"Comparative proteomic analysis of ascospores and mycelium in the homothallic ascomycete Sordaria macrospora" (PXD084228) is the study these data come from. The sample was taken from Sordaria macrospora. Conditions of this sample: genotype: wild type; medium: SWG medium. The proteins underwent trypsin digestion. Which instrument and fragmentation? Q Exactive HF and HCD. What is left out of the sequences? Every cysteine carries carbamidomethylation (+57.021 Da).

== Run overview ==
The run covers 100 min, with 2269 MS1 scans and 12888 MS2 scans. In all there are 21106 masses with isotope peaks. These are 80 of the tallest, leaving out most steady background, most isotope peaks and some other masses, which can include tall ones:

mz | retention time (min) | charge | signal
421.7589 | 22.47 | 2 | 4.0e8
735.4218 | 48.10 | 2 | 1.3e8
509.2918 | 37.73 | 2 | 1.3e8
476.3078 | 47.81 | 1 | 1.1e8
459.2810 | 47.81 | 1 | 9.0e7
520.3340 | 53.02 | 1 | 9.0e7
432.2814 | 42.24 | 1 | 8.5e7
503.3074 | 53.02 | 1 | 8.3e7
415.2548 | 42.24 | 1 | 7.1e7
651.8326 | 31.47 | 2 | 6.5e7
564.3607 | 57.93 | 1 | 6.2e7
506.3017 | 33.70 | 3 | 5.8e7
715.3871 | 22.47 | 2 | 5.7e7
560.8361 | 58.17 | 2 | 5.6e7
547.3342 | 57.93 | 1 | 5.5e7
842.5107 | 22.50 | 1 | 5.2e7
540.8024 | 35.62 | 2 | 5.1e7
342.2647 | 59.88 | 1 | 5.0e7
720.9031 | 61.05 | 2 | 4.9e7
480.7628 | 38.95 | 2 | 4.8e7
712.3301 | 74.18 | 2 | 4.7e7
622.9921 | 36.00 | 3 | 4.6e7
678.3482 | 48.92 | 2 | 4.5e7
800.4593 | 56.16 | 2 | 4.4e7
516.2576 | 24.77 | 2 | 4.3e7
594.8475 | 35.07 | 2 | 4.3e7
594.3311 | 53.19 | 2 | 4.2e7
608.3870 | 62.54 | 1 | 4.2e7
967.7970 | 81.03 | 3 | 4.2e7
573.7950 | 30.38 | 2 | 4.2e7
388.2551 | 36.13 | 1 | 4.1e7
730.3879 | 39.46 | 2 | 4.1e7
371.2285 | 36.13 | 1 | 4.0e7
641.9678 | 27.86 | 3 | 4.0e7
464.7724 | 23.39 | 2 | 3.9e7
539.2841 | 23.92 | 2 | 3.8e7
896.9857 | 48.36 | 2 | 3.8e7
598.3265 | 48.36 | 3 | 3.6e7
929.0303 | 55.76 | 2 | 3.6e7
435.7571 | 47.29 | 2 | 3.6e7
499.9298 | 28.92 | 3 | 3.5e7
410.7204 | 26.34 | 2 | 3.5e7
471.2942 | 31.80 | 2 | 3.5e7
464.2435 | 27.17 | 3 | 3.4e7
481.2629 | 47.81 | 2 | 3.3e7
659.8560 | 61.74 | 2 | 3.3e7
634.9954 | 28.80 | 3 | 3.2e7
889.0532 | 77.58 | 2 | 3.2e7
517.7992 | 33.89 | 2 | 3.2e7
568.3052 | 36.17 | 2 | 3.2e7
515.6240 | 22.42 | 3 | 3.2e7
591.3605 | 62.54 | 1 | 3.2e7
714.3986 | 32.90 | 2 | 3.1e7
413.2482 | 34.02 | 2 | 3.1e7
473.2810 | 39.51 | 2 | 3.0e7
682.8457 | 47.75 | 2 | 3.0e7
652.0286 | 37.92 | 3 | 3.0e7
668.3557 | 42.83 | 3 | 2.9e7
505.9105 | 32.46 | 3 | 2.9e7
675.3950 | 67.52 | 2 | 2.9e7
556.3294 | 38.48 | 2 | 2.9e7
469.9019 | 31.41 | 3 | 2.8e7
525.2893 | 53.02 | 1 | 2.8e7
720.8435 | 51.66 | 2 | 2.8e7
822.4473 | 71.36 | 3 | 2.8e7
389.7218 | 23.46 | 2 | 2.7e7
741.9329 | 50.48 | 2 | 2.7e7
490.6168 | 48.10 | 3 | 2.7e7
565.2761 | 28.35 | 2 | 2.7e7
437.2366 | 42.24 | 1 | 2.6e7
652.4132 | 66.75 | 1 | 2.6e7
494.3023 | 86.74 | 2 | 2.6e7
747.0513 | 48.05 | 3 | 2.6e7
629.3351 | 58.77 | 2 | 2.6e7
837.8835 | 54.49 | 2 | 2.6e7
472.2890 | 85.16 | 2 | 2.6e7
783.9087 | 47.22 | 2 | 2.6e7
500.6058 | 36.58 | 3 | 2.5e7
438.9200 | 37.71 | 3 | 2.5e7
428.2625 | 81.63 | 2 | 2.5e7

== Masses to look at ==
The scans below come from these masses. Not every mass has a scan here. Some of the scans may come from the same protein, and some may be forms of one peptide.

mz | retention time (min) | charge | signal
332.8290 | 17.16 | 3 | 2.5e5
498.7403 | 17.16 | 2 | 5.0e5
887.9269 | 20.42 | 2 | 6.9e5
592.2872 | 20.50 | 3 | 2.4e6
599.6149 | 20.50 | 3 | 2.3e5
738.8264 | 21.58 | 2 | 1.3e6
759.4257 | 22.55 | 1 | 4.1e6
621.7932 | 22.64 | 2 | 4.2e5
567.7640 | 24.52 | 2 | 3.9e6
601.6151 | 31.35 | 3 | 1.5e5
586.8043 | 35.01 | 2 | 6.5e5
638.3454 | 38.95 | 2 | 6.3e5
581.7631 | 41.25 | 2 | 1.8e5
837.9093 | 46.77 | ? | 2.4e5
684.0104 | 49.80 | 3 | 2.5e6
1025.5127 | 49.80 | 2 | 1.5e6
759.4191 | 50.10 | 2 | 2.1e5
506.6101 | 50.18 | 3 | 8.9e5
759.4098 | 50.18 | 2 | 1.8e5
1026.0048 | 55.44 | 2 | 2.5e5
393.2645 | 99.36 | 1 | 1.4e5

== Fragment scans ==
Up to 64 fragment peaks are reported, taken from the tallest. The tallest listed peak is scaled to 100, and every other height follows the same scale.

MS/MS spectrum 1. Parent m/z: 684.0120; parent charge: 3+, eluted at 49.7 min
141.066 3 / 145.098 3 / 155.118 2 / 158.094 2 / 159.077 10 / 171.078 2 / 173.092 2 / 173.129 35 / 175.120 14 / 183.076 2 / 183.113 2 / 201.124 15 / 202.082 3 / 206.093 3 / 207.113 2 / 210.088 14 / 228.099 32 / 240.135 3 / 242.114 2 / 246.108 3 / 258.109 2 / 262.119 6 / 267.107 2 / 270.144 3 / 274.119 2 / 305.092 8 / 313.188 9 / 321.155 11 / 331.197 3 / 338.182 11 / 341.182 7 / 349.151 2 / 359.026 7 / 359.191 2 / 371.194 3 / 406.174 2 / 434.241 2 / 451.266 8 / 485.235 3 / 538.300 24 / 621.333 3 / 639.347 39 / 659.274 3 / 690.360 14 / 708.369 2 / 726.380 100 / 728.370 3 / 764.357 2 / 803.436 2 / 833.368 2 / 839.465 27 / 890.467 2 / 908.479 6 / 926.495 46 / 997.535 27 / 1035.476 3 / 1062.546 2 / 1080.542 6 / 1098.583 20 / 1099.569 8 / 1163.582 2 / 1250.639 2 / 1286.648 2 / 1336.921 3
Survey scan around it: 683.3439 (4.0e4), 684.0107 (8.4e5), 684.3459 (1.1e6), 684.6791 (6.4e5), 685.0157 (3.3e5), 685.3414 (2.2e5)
Candidate: ASSLGSFNSTTASLSTSIYR
Est. probability: 99%
Lower-ranked matches: none
Annotation: 141.07 b2-H2O; 145.10 internal-TA-CO; 158.09 y1-NH3; 159.08 b2; 173.09 internal-TA; 173.13 internal-SL-CO; 175.12 y1; 183.11 internal-SL-H2O; 201.12 internal-SL; 202.08 internal-NS; 228.10 b3-H2O; 246.11 b3; 262.12 internal-FN; 321.16 y2-NH3; 331.20 a4; 338.18 y2; 341.18 b4-H2O; 349.15 internal-SFN; 359.19 b4; 406.17 internal-GSFN; 434.24 y3-NH3; 451.27 y3; 485.24 b6-H2O; 538.30 y4; 621.33 y5-H2O; 639.35 y5; 708.37 y6-H2O; 726.38 y6; 764.36 b8; 839.47 y7; 908.48 y8-H2O; 926.50 y8; 997.54 y9; 1035.48 b11-H2O; 1098.58 y10; 1286.65 y12

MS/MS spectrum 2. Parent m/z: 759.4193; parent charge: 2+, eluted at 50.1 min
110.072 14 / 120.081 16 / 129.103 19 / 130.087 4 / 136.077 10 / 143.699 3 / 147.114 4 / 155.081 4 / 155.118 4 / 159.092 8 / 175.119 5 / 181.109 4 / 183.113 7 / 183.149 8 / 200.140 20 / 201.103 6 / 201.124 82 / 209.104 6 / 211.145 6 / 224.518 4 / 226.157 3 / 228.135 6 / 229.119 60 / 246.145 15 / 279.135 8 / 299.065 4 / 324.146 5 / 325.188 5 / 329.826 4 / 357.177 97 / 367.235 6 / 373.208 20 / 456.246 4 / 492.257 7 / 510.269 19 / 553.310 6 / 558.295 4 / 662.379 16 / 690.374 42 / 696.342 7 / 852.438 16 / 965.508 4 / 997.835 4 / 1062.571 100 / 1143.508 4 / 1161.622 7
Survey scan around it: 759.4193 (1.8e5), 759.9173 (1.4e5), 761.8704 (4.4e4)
Candidate: DIQVPIGVWHPEK
Est. probability: 90%
Lower-ranked matches: none
Annotation: 110.07 H immonium; 129.10 y1-H2O; 130.09 y1-NH3; 147.11 y1; 159.09 W immonium; 183.15 internal-PI-CO; 200.14 internal-QV-CO; 201.12 a2; 211.15 internal-PI; 228.14 internal-QV; 229.12 b2; 324.15 internal-WH; 325.19 internal-QVP; 357.18 b3; 367.24 internal-VPIG; 373.21 y3; 456.25 b4; 492.26 y4-H2O; 510.27 y4; 553.31 internal-PIGVW; 690.37 internal-PIGVWH; 696.34 y5; 852.44 y7; 965.51 y8; 1062.57 y9; 1161.62 y10

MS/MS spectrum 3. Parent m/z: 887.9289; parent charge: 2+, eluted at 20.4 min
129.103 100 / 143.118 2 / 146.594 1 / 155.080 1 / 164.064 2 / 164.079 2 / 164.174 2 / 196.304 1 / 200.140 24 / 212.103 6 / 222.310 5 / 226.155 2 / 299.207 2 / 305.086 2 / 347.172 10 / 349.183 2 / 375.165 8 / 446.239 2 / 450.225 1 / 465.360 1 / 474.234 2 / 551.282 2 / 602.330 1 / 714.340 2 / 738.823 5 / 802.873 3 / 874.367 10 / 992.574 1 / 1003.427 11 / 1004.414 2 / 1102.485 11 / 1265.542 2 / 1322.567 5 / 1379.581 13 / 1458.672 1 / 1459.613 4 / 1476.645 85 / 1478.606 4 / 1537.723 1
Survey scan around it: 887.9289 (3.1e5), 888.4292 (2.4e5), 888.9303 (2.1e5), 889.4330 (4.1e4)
Candidate: VAKPGGYVECYTTSSR
Est. probability: 99%
Lower-ranked matches: none
Annotation: 143.12 a2; 155.08 internal-PG; 200.14 internal-AK; 212.10 internal-PGG; 226.16 internal-KP; 299.21 b3; 349.18 y3; 375.17 internal-PGGY; 450.23 y4; 474.23 internal-PGGYV; 551.28 y5; 714.34 y6; 738.82 y13²⁺; 802.87 y14²⁺; 874.37 y7; 1003.43 y8; 1102.49 y9; 1265.54 y10; 1322.57 y11; 1379.58 y12; 1459.61 y13-NH3; 1476.65 y13

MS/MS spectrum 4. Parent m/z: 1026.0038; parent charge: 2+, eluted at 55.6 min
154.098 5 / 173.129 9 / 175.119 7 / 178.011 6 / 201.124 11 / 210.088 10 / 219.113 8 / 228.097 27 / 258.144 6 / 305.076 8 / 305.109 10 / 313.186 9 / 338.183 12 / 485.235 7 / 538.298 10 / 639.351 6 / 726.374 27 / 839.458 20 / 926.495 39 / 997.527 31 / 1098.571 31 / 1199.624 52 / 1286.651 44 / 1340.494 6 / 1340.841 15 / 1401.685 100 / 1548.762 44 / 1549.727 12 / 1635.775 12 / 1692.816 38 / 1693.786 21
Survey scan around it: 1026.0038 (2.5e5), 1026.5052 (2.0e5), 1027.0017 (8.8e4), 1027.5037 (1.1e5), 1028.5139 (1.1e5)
Against scan 1, the neutral mass is about 0.98 Da heavier. Recurring here: that scan's y4, y5, y6, y7, y8, y9, y10 and y12.
Candidate: ASSLGSFN[+0.9840]STTASLSTSIYR
Est. probability: 99%
Lower-ranked matches: none
Annotation: 173.13 internal-SL-CO; 175.12 y1; 201.12 internal-SL; 228.10 b3-H2O; 258.14 internal-SLG; 338.18 y2; 485.24 b6-H2O; 538.30 y4; 639.35 y5; 726.37 y6; 839.46 y7; 926.50 y8; 997.53 y9; 1098.57 y10; 1199.62 y11; 1286.65 y12; 1401.69 y13; 1548.76 y14; 1635.78 y15; 1692.82 y16

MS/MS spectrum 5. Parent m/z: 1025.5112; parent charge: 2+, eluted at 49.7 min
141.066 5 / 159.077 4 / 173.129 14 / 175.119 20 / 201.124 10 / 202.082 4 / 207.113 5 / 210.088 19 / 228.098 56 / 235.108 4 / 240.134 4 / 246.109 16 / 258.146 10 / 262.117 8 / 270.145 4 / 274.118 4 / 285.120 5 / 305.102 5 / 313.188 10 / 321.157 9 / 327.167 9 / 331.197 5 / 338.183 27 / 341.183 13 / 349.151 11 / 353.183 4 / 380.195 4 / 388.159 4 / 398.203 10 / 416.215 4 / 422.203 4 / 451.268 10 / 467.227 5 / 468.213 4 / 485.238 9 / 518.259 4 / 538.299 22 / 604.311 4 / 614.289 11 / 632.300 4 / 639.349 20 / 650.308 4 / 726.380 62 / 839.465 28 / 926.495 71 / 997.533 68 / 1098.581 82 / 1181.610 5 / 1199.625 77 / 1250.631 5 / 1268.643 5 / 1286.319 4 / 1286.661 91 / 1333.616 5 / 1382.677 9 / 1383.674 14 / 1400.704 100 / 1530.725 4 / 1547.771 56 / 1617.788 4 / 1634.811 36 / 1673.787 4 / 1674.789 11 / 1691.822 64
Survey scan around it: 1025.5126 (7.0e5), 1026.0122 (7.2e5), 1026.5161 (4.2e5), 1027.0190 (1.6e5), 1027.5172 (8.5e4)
The same neutral mass as scan 1, in a different charge state and at about the same time. Recurring here: that scan's y4, y5, y6, y7, y8, y9, y10 and y12.
Candidate: ASSLGSFNSTTASLSTSIYR
Est. probability: 99%
Lower-ranked matches: none
Annotation: 141.07 b2-H2O; 159.08 b2; 173.13 internal-SL-CO; 175.12 y1; 201.12 internal-SL; 202.08 internal-NS; 207.11 internal-SF-CO; 228.10 b3-H2O; 235.11 internal-SF; 240.13 internal-SLG-H2O; 246.11 b3; 258.15 internal-SLG; 262.12 internal-FN; 321.16 y2-NH3; 338.18 y2; 341.18 b4-H2O; 349.15 internal-SFN; 398.20 b5-H2O; 416.22 b5; 451.27 y3; 485.24 b6-H2O; 538.30 y4; 632.30 b7-H2O; 639.35 y5; 726.38 y6; 839.47 y7; 926.50 y8; 997.53 y9; 1098.58 y10; 1181.61 y11-H2O; 1199.63 y11; 1268.64 y12-H2O; 1286.66 y12; 1383.67 y13-NH3; 1400.70 y13; 1547.77 y14; 1617.79 y15-NH3; 1634.81 y15; 1674.79 y16-NH3; 1691.82 y16

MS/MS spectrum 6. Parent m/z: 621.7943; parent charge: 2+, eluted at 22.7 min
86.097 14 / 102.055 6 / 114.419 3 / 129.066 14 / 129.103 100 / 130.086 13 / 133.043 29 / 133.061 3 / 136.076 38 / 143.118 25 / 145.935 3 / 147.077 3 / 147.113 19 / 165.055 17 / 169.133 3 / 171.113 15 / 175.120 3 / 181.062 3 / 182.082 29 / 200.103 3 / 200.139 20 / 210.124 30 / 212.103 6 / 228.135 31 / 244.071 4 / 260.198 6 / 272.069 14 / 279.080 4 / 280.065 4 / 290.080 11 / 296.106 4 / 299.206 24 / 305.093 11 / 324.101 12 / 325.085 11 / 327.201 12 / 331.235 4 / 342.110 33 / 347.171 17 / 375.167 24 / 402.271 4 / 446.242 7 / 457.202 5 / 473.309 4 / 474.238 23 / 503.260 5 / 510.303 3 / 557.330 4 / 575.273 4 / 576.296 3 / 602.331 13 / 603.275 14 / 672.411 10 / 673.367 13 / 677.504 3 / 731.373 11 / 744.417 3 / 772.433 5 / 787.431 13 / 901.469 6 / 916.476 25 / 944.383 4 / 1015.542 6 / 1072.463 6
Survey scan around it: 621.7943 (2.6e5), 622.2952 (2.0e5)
Candidate: VAKPGGYVECY
Est. probability: 99%
Lower-ranked matches: none
Annotation: 102.06 E immonium; 133.04 C(cam) immonium; 136.08 Y immonium; 143.12 a2; 171.11 b2; 182.08 y1; 212.10 internal-PGG; 299.21 b3; 324.10 y2-H2O; 342.11 y2; 375.17 internal-PGGY; 510.30 b6; 603.28 internal-PGGYVE; 673.37 b7; 772.43 b8; 901.47 b9; 944.38 y8; 1072.46 y9

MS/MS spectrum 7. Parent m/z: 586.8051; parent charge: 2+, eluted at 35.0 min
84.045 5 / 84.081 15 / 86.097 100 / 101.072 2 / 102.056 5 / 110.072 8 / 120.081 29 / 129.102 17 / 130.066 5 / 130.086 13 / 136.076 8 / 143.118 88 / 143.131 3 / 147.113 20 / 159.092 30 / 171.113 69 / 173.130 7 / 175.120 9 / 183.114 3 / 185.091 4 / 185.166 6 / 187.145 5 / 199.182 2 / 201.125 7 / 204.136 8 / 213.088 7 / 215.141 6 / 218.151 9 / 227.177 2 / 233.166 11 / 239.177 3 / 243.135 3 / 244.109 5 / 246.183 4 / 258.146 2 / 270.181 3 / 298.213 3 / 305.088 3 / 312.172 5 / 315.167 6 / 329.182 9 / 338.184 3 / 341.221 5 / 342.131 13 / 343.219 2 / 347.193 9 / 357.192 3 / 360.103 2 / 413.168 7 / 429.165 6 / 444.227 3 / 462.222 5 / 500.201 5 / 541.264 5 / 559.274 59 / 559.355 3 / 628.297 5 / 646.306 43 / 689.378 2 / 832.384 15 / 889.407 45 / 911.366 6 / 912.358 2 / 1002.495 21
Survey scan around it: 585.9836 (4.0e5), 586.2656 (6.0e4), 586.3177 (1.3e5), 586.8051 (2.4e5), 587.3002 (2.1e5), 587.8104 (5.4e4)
Candidate: AVLGWSPDEAK
Est. probability: 99%
Lower-ranked matches: none
Annotation: 84.05 E-H2O immonium; 84.08 K-NH3 immonium; 86.10 L/I immonium; 102.06 E immonium; 129.10 y1-H2O; 130.09 y1-NH3; 143.12 a2; 147.11 y1; 159.09 W immonium; 171.11 b2; 185.09 internal-SP; 201.13 y2-NH3; 213.09 internal-PD; 218.15 y2; 244.11 internal-GW; 270.18 internal-VLG; 329.18 y3-H2O; 341.22 b4; 342.13 internal-PDE; 347.19 y3; 357.19 internal-LGW; 413.17 internal-PDEA; 429.17 internal-SPDE; 444.23 internal-LGWS; 462.22 y4; 541.26 y5-H2O; 559.27 y5; 628.30 y6-H2O; 646.31 y6; 832.38 y7; 889.41 y8; 1002.50 y9

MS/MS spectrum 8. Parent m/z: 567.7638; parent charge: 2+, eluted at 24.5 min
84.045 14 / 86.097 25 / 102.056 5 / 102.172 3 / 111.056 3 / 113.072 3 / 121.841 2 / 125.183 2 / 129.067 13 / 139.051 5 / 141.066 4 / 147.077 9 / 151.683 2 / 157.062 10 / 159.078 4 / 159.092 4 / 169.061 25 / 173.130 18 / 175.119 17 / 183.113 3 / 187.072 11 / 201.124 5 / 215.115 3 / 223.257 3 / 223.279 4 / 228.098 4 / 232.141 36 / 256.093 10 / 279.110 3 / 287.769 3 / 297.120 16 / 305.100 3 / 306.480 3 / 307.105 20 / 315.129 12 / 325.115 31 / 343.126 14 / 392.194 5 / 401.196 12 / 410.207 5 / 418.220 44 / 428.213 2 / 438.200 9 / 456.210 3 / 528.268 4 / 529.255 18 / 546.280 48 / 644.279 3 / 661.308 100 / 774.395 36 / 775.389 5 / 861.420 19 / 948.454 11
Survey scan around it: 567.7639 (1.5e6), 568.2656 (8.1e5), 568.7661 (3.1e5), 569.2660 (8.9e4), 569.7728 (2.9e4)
Candidate: EGSSLDQWGR
Est. probability: 99%
Lower-ranked matches: none
Annotation: 84.05 E-H2O immonium; 86.10 L/I immonium; 102.06 a1; 159.08 a2; 159.09 W immonium; 169.06 b2-H2O; 173.13 internal-SL-CO; 175.12 y1; 183.11 internal-SL-H2O; 187.07 b2; 201.12 internal-SL; 215.12 y2-NH3; 232.14 y2; 256.09 b3-H2O; 343.13 b4-H2O; 401.20 y3-NH3; 418.22 y3; 456.21 b5-H2O; 528.27 y4-H2O; 529.26 y4-NH3; 546.28 y4; 644.28 y5-NH3; 661.31 y5; 774.40 y6; 861.42 y7; 948.45 y8

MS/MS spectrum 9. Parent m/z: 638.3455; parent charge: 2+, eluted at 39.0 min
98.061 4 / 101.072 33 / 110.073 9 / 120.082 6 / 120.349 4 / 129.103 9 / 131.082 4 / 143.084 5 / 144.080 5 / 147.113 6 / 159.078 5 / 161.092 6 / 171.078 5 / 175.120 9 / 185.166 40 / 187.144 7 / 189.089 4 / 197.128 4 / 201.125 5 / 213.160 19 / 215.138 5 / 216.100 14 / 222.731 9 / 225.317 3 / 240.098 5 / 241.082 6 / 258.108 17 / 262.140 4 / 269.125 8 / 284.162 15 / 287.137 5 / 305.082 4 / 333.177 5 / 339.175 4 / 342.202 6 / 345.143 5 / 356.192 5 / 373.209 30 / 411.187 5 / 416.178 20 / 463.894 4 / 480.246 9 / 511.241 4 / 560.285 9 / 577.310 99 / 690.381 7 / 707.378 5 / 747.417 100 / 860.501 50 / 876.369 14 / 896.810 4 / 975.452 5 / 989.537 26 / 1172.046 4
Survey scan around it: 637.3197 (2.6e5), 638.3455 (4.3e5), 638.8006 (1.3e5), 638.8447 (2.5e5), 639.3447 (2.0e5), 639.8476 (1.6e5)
Candidate: ASQELGLPGTFR
Est. probability: 90%
Lower-ranked matches: none
Annotation: 101.07 Q immonium; 120.08 F immonium; 131.08 a2; 159.08 b2; 175.12 y1; 216.10 internal-SQ; 240.10 internal-QE-H2O; 258.11 internal-QE; 269.13 b3-H2O; 287.14 b3; 345.14 internal-SQE; 416.18 b4; 560.29 y5-NH3; 577.31 y5; 747.42 y7; 860.50 y8; 989.54 y9
Likely interfering peptide: IVEVQQVFADK (2+), giving 147.11 y1; 213.16 b2; 262.14 y2; 333.18 y3; 342.20 b3; 480.25 y4; 707.38 y6

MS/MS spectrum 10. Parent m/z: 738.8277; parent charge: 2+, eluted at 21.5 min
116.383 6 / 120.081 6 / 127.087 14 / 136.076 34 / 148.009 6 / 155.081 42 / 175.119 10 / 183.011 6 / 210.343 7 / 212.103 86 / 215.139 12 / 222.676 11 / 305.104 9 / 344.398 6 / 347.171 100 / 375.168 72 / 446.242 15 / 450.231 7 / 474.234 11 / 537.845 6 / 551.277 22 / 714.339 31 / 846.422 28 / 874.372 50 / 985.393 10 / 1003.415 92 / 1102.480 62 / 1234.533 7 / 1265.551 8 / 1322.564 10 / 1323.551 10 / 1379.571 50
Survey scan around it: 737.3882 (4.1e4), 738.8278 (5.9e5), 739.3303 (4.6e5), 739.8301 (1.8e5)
Relative to scan 3, this peptide measures about 298.20 Da lighter. Recurring here: that scan's y5, y6, y7, y8, y9, y10, y11 and y12.
Candidate: PGGYVECYTTSSR
Est. probability: 99%
Lower-ranked matches: none
Annotation: 127.09 a2; 136.08 Y immonium; 155.08 b2; 175.12 y1; 212.10 b3; 347.17 a4; 375.17 b4; 446.24 a5; 450.23 y4; 474.23 b5; 551.28 y5; 714.34 y6; 874.37 y7; 985.39 y8-H2O; 1003.42 y8; 1102.48 y9; 1265.55 y10; 1322.56 y11; 1379.57 y12

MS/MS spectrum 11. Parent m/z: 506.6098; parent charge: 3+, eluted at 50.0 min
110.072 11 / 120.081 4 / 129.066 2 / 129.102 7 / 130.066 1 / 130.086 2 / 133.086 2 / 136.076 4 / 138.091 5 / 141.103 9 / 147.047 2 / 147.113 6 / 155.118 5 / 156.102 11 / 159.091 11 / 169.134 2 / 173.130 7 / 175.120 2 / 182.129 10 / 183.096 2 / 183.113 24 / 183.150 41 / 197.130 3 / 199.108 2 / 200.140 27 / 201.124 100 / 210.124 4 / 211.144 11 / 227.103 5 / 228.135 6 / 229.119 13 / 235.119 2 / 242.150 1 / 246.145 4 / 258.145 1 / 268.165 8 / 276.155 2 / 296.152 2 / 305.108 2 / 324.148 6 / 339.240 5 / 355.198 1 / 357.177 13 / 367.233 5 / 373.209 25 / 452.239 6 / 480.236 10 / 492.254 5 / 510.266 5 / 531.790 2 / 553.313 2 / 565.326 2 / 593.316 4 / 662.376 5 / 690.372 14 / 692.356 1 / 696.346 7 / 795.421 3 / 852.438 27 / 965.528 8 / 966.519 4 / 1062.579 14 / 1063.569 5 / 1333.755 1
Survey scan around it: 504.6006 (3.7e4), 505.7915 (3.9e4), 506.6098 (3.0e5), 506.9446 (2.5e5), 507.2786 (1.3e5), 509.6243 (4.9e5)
The same neutral mass as scan 2, at another charge and at about the same time. Shared peaks include that scan's b3, y1, y3, y4, y5, y7, y8 and y9.
Candidate: DIQVPIGVWHPEK
Est. probability: 99%
Lower-ranked matches: none
Annotation: 110.07 H immonium; 129.10 y1-H2O; 130.07 y2-NH3²⁺; 130.09 y1-NH3; 147.11 y1; 159.09 W immonium; 169.13 internal-VP-CO; 183.15 internal-PI-CO; 197.13 internal-VP; 199.11 internal-PE-CO; 200.14 internal-QV-CO; 201.12 a2; 211.14 internal-PI; 227.10 internal-PE; 228.14 internal-QV; 229.12 b2; 235.12 internal-HP; 242.15 internal-IQ; 258.15 y2-H2O; 268.17 internal-PIG; 276.16 y2; 296.15 internal-WH-CO; 324.15 internal-WH; 355.20 y3-H2O; 357.18 b3; 367.23 internal-VPIG; 373.21 y3; 480.24 internal-GVWH; 492.25 y4-H2O; 510.27 y4; 531.79 y9²⁺; 553.31 internal-PIGVW; 690.37 internal-PIGVWH; 696.35 y5; 795.42 y6; 852.44 y7; 965.53 y8; 1062.58 y9

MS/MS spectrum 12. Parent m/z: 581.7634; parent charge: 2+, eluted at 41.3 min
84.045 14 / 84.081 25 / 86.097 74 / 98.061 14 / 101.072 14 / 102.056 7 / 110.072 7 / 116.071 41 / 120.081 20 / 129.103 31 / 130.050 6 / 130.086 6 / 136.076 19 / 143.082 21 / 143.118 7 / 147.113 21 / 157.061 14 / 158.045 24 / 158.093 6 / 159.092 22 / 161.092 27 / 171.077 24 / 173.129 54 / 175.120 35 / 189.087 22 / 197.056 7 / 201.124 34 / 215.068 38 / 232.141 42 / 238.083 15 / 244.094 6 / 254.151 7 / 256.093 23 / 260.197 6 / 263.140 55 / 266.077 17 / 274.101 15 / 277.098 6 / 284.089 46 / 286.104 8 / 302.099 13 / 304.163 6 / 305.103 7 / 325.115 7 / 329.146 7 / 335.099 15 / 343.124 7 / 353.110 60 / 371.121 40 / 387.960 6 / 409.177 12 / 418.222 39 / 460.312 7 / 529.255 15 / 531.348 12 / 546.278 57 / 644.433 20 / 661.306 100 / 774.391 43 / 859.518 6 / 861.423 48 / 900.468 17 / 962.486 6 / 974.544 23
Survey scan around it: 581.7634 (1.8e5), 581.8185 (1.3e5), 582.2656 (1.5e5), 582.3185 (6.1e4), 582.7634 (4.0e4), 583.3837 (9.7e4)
Compared with scan 8, the neutral mass is about 28.00 Da heavier. Recurring here: that scan's y1, y2, y3, y4, y5, y6 and y7. Shifted by that mass: scan 8's b2 to 215.07.
Candidate: [+27.9949]-EGSSLDQWGR
Est. probability: 90%
Lower-ranked matches: none
Annotation: 84.05 E-H2O immonium; 86.10 L/I immonium; 101.07 Q immonium; 102.06 E immonium; 130.05 a1; 158.05 b1; 158.09 y1-NH3; 159.09 W immonium; 173.13 internal-SL-CO; 175.12 y1; 197.06 b2-H2O; 201.12 internal-SL; 215.07 b2; 232.14 y2; 244.09 internal-DQ; 274.10 a3; 284.09 b3-H2O; 302.10 b3; 371.12 b4-H2O; 418.22 y3; 529.26 y4-NH3; 546.28 y4; 661.31 y5; 774.39 y6; 861.42 y7

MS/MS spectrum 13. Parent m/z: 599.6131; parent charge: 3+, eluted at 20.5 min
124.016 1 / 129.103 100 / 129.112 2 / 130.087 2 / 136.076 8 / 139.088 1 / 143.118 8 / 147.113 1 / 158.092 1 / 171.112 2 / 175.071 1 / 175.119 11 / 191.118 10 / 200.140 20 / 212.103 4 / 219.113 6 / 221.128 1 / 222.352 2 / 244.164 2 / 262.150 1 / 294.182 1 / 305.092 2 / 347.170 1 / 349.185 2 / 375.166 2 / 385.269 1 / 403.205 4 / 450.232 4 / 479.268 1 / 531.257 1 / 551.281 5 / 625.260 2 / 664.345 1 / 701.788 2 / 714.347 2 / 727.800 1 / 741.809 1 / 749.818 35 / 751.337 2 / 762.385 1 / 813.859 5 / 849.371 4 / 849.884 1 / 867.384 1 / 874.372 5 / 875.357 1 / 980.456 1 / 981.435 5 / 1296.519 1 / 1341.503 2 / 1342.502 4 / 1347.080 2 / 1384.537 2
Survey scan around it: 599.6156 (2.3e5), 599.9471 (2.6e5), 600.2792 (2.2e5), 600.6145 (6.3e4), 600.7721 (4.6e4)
Relative to scan 3, this peptide measures about 21.97 Da heavier. Recurring here: that scan's y3, y4, y5, y6 and y7. Shifted by that mass, divided by the ion's charge: that scan's y13²⁺ to 749.82, y14²⁺ to 813.86.
Candidate: VAKPGGYVECYTTSSR with a sodium ion in place of a proton (+21.982 Da); the site is not settled
Est. probability: 90%
Lower-ranked matches: none
Annotation: 129.11 R immonium; 136.08 Y immonium; 143.12 a2; 158.09 y1-NH3; 171.11 b2; 175.12 y1; 212.10 internal-PGG; 262.15 y2; 349.19 y3; 375.17 internal-PGGY; 450.23 y4; 551.28 y5; 625.26 internal-PGGYVE[+21.9819]; 714.35 y6; 749.82 y13²⁺; 813.86 y14²⁺; 849.37 y15²⁺; 874.37 y7; 1384.54 y12-NH3

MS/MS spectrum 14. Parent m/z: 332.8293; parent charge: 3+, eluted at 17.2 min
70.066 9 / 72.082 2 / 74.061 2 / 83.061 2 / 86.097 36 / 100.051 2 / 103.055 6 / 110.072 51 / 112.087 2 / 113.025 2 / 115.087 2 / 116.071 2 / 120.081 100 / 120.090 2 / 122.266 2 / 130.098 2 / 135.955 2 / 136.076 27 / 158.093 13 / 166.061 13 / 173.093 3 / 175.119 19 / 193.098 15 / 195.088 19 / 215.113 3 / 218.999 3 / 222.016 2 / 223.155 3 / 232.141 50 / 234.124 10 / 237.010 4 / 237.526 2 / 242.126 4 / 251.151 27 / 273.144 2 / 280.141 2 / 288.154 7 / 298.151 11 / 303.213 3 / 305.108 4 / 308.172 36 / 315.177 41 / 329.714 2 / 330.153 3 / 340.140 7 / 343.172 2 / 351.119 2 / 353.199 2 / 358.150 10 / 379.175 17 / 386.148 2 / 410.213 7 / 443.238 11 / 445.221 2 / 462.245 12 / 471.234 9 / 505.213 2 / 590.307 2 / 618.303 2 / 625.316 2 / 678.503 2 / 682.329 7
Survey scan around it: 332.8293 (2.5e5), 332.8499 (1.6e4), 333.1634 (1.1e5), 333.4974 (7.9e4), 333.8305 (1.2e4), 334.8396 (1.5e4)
Candidate: IHGYFM[+15.9949]GR
Est. probability: 99%
Lower-ranked matches: none
Annotation: 86.10 L/I immonium; 110.07 H immonium; 112.09 R-NH3 immonium; 120.08 F immonium; 136.08 Y immonium; 158.09 y1-NH3; 175.12 y1; 195.09 internal-HG; 215.11 y2-NH3; 223.16 a2; 232.14 y2; 251.15 b2; 308.17 b3; 315.18 y3-CH4SO; 358.15 internal-HGY; 379.18 y3; 443.24 a4; 462.25 y4-CH4SO; 471.23 b4; 590.31 a5; 618.30 b5; 682.33 y6-CH4SO

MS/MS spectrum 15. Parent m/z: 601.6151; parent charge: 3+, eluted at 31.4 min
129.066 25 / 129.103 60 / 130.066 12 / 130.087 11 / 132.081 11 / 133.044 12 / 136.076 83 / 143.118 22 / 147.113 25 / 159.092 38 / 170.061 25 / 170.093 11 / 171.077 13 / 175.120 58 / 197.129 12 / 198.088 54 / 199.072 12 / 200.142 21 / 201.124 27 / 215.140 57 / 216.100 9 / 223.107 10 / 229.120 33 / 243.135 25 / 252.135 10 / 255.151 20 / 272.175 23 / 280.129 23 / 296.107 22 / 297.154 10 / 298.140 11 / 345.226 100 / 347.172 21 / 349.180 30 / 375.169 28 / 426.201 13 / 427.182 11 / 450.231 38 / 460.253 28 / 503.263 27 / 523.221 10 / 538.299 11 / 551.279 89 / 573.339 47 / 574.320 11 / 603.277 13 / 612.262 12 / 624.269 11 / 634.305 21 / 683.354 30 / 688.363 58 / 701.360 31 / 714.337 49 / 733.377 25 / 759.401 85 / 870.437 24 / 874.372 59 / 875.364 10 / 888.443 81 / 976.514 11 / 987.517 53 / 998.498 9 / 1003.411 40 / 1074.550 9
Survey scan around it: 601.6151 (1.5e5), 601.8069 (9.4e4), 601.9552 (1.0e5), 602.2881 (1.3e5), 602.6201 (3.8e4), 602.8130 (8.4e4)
Compared with scan 3, this peptide measures about 27.98 Da heavier. The peaks in common include that scan's y3, y4, y5, y6, y7 and y8.
Candidate: [+27.9949]-VAKPGGYVECYTTSSR
Est. probability: 90%
Lower-ranked matches: none
Annotation: 133.04 C(cam) immonium; 136.08 Y immonium; 175.12 y1; 349.18 y3; 375.17 internal-PGGY; 450.23 y4; 538.30 b6; 551.28 y5; 603.28 internal-PGGYVE; 624.27 y10-H2O²⁺; 683.35 b7-H2O; 701.36 b7; 714.34 y6; 874.37 y7; 1003.41 y8

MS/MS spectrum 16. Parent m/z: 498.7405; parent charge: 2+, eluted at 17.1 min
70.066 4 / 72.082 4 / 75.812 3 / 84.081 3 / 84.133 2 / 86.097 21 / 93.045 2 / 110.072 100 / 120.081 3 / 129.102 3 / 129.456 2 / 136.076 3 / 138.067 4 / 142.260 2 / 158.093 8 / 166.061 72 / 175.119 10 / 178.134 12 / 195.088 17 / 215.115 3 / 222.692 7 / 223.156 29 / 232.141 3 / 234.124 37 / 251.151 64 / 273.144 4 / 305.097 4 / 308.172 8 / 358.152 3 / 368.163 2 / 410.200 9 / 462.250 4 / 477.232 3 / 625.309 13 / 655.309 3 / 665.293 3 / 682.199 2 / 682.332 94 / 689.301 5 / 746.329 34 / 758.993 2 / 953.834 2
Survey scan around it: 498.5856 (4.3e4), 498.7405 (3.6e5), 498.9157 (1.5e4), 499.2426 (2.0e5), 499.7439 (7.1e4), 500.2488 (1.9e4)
Same neutral mass as scan 14, at another charge and at about the same time. The peaks in common include scan 14's b2, b3, y1 and y2.
Candidate: IHGYFM[+15.9949]GR
Est. probability: 99%
Lower-ranked matches: none
Annotation: 86.10 L/I immonium; 110.07 H immonium; 120.08 F immonium; 136.08 Y immonium; 158.09 y1-NH3; 175.12 y1; 195.09 internal-HG; 215.12 y2-NH3; 223.16 a2; 232.14 y2; 251.15 b2; 308.17 b3; 358.15 internal-HGY; 368.16 internal-GYF; 462.25 y4-CH4SO; 625.31 y5-CH4SO; 682.33 y6-CH4SO; 689.30 y5; 746.33 y6

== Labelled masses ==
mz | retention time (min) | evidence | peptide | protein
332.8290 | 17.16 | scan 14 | IHGYFM[+15.9949]GR | S-adenosyl-L-methionine-dependent methyltransferase (A0A8S8ZBU3)
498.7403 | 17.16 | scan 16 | IHGYFM[+15.9949]GR | S-adenosyl-L-methionine-dependent methyltransferase (A0A8S8ZBU3)
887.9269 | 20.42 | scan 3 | VAKPGGYVECYTTSSR | S-adenosyl-L-methionine-dependent methyltransferase (A0A8S8ZBU3)
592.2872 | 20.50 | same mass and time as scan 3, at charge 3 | VAKPGGYVECYTTSSR | S-adenosyl-L-methionine-dependent methyltransferase (A0A8S8ZBU3)
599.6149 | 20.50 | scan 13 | VAKPGGYVECYTTSSR + a sodium ion in place of a proton (+21.982 Da) (site open) | S-adenosyl-L-methionine-dependent methyltransferase (A0A8S8ZBU3)
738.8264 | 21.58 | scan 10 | PGGYVECYTTSSR | S-adenosyl-L-methionine-dependent methyltransferase (A0A8S8ZBU3)
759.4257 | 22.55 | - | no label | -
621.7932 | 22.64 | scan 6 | VAKPGGYVECY | S-adenosyl-L-methionine-dependent methyltransferase (A0A8S8ZBU3)
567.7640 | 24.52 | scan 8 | EGSSLDQWGR | S-adenosyl-L-methionine-dependent methyltransferase (A0A8S8ZBU3)
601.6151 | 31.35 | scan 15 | [+27.9949]-VAKPGGYVECYTTSSR | S-adenosyl-L-methionine-dependent methyltransferase (A0A8S8ZBU3)
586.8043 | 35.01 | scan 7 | AVLGWSPDEAK | S-adenosyl-L-methionine-dependent methyltransferase (A0A8S8ZBU3)
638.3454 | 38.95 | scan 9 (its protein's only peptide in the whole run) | ASQELGLPGTFR | FAD dependent oxidoreductase domain-containing protein (A0A8S8ZS38) (rests on one peptide)
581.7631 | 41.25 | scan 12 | [+27.9949]-EGSSLDQWGR | S-adenosyl-L-methionine-dependent methyltransferase (A0A8S8ZBU3)
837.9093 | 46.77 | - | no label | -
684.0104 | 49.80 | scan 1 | ASSLGSFNSTTASLSTSIYR | S-adenosyl-L-methionine-dependent methyltransferase (A0A8S8ZBU3)
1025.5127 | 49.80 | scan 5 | ASSLGSFNSTTASLSTSIYR | S-adenosyl-L-methionine-dependent methyltransferase (A0A8S8ZBU3)
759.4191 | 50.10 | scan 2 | DIQVPIGVWHPEK | S-adenosyl-L-methionine-dependent methyltransferase (A0A8S8ZBU3)
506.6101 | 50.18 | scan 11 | DIQVPIGVWHPEK | S-adenosyl-L-methionine-dependent methyltransferase (A0A8S8ZBU3)
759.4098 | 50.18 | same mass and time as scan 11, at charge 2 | DIQVPIGVWHPEK | S-adenosyl-L-methionine-dependent methyltransferase (A0A8S8ZBU3)
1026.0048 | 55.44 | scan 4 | ASSLGSFN[+0.9840]STTASLSTSIYR | S-adenosyl-L-methionine-dependent methyltransferase (A0A8S8ZBU3)
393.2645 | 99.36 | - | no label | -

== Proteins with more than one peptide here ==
- Scans 1, 2, 3, 4, 5, 6, 7, 8, 10, 11, 12, 13, 14, 15 and 16: 8 peptides of S-adenosyl-L-methionine-dependent methyltransferase (SMACR_12884, A0A8S8ZBU3). These scans cover residues 60-79, 220-235, 245-254, 291-303, 330-340 and 355-362 of its 370 residues.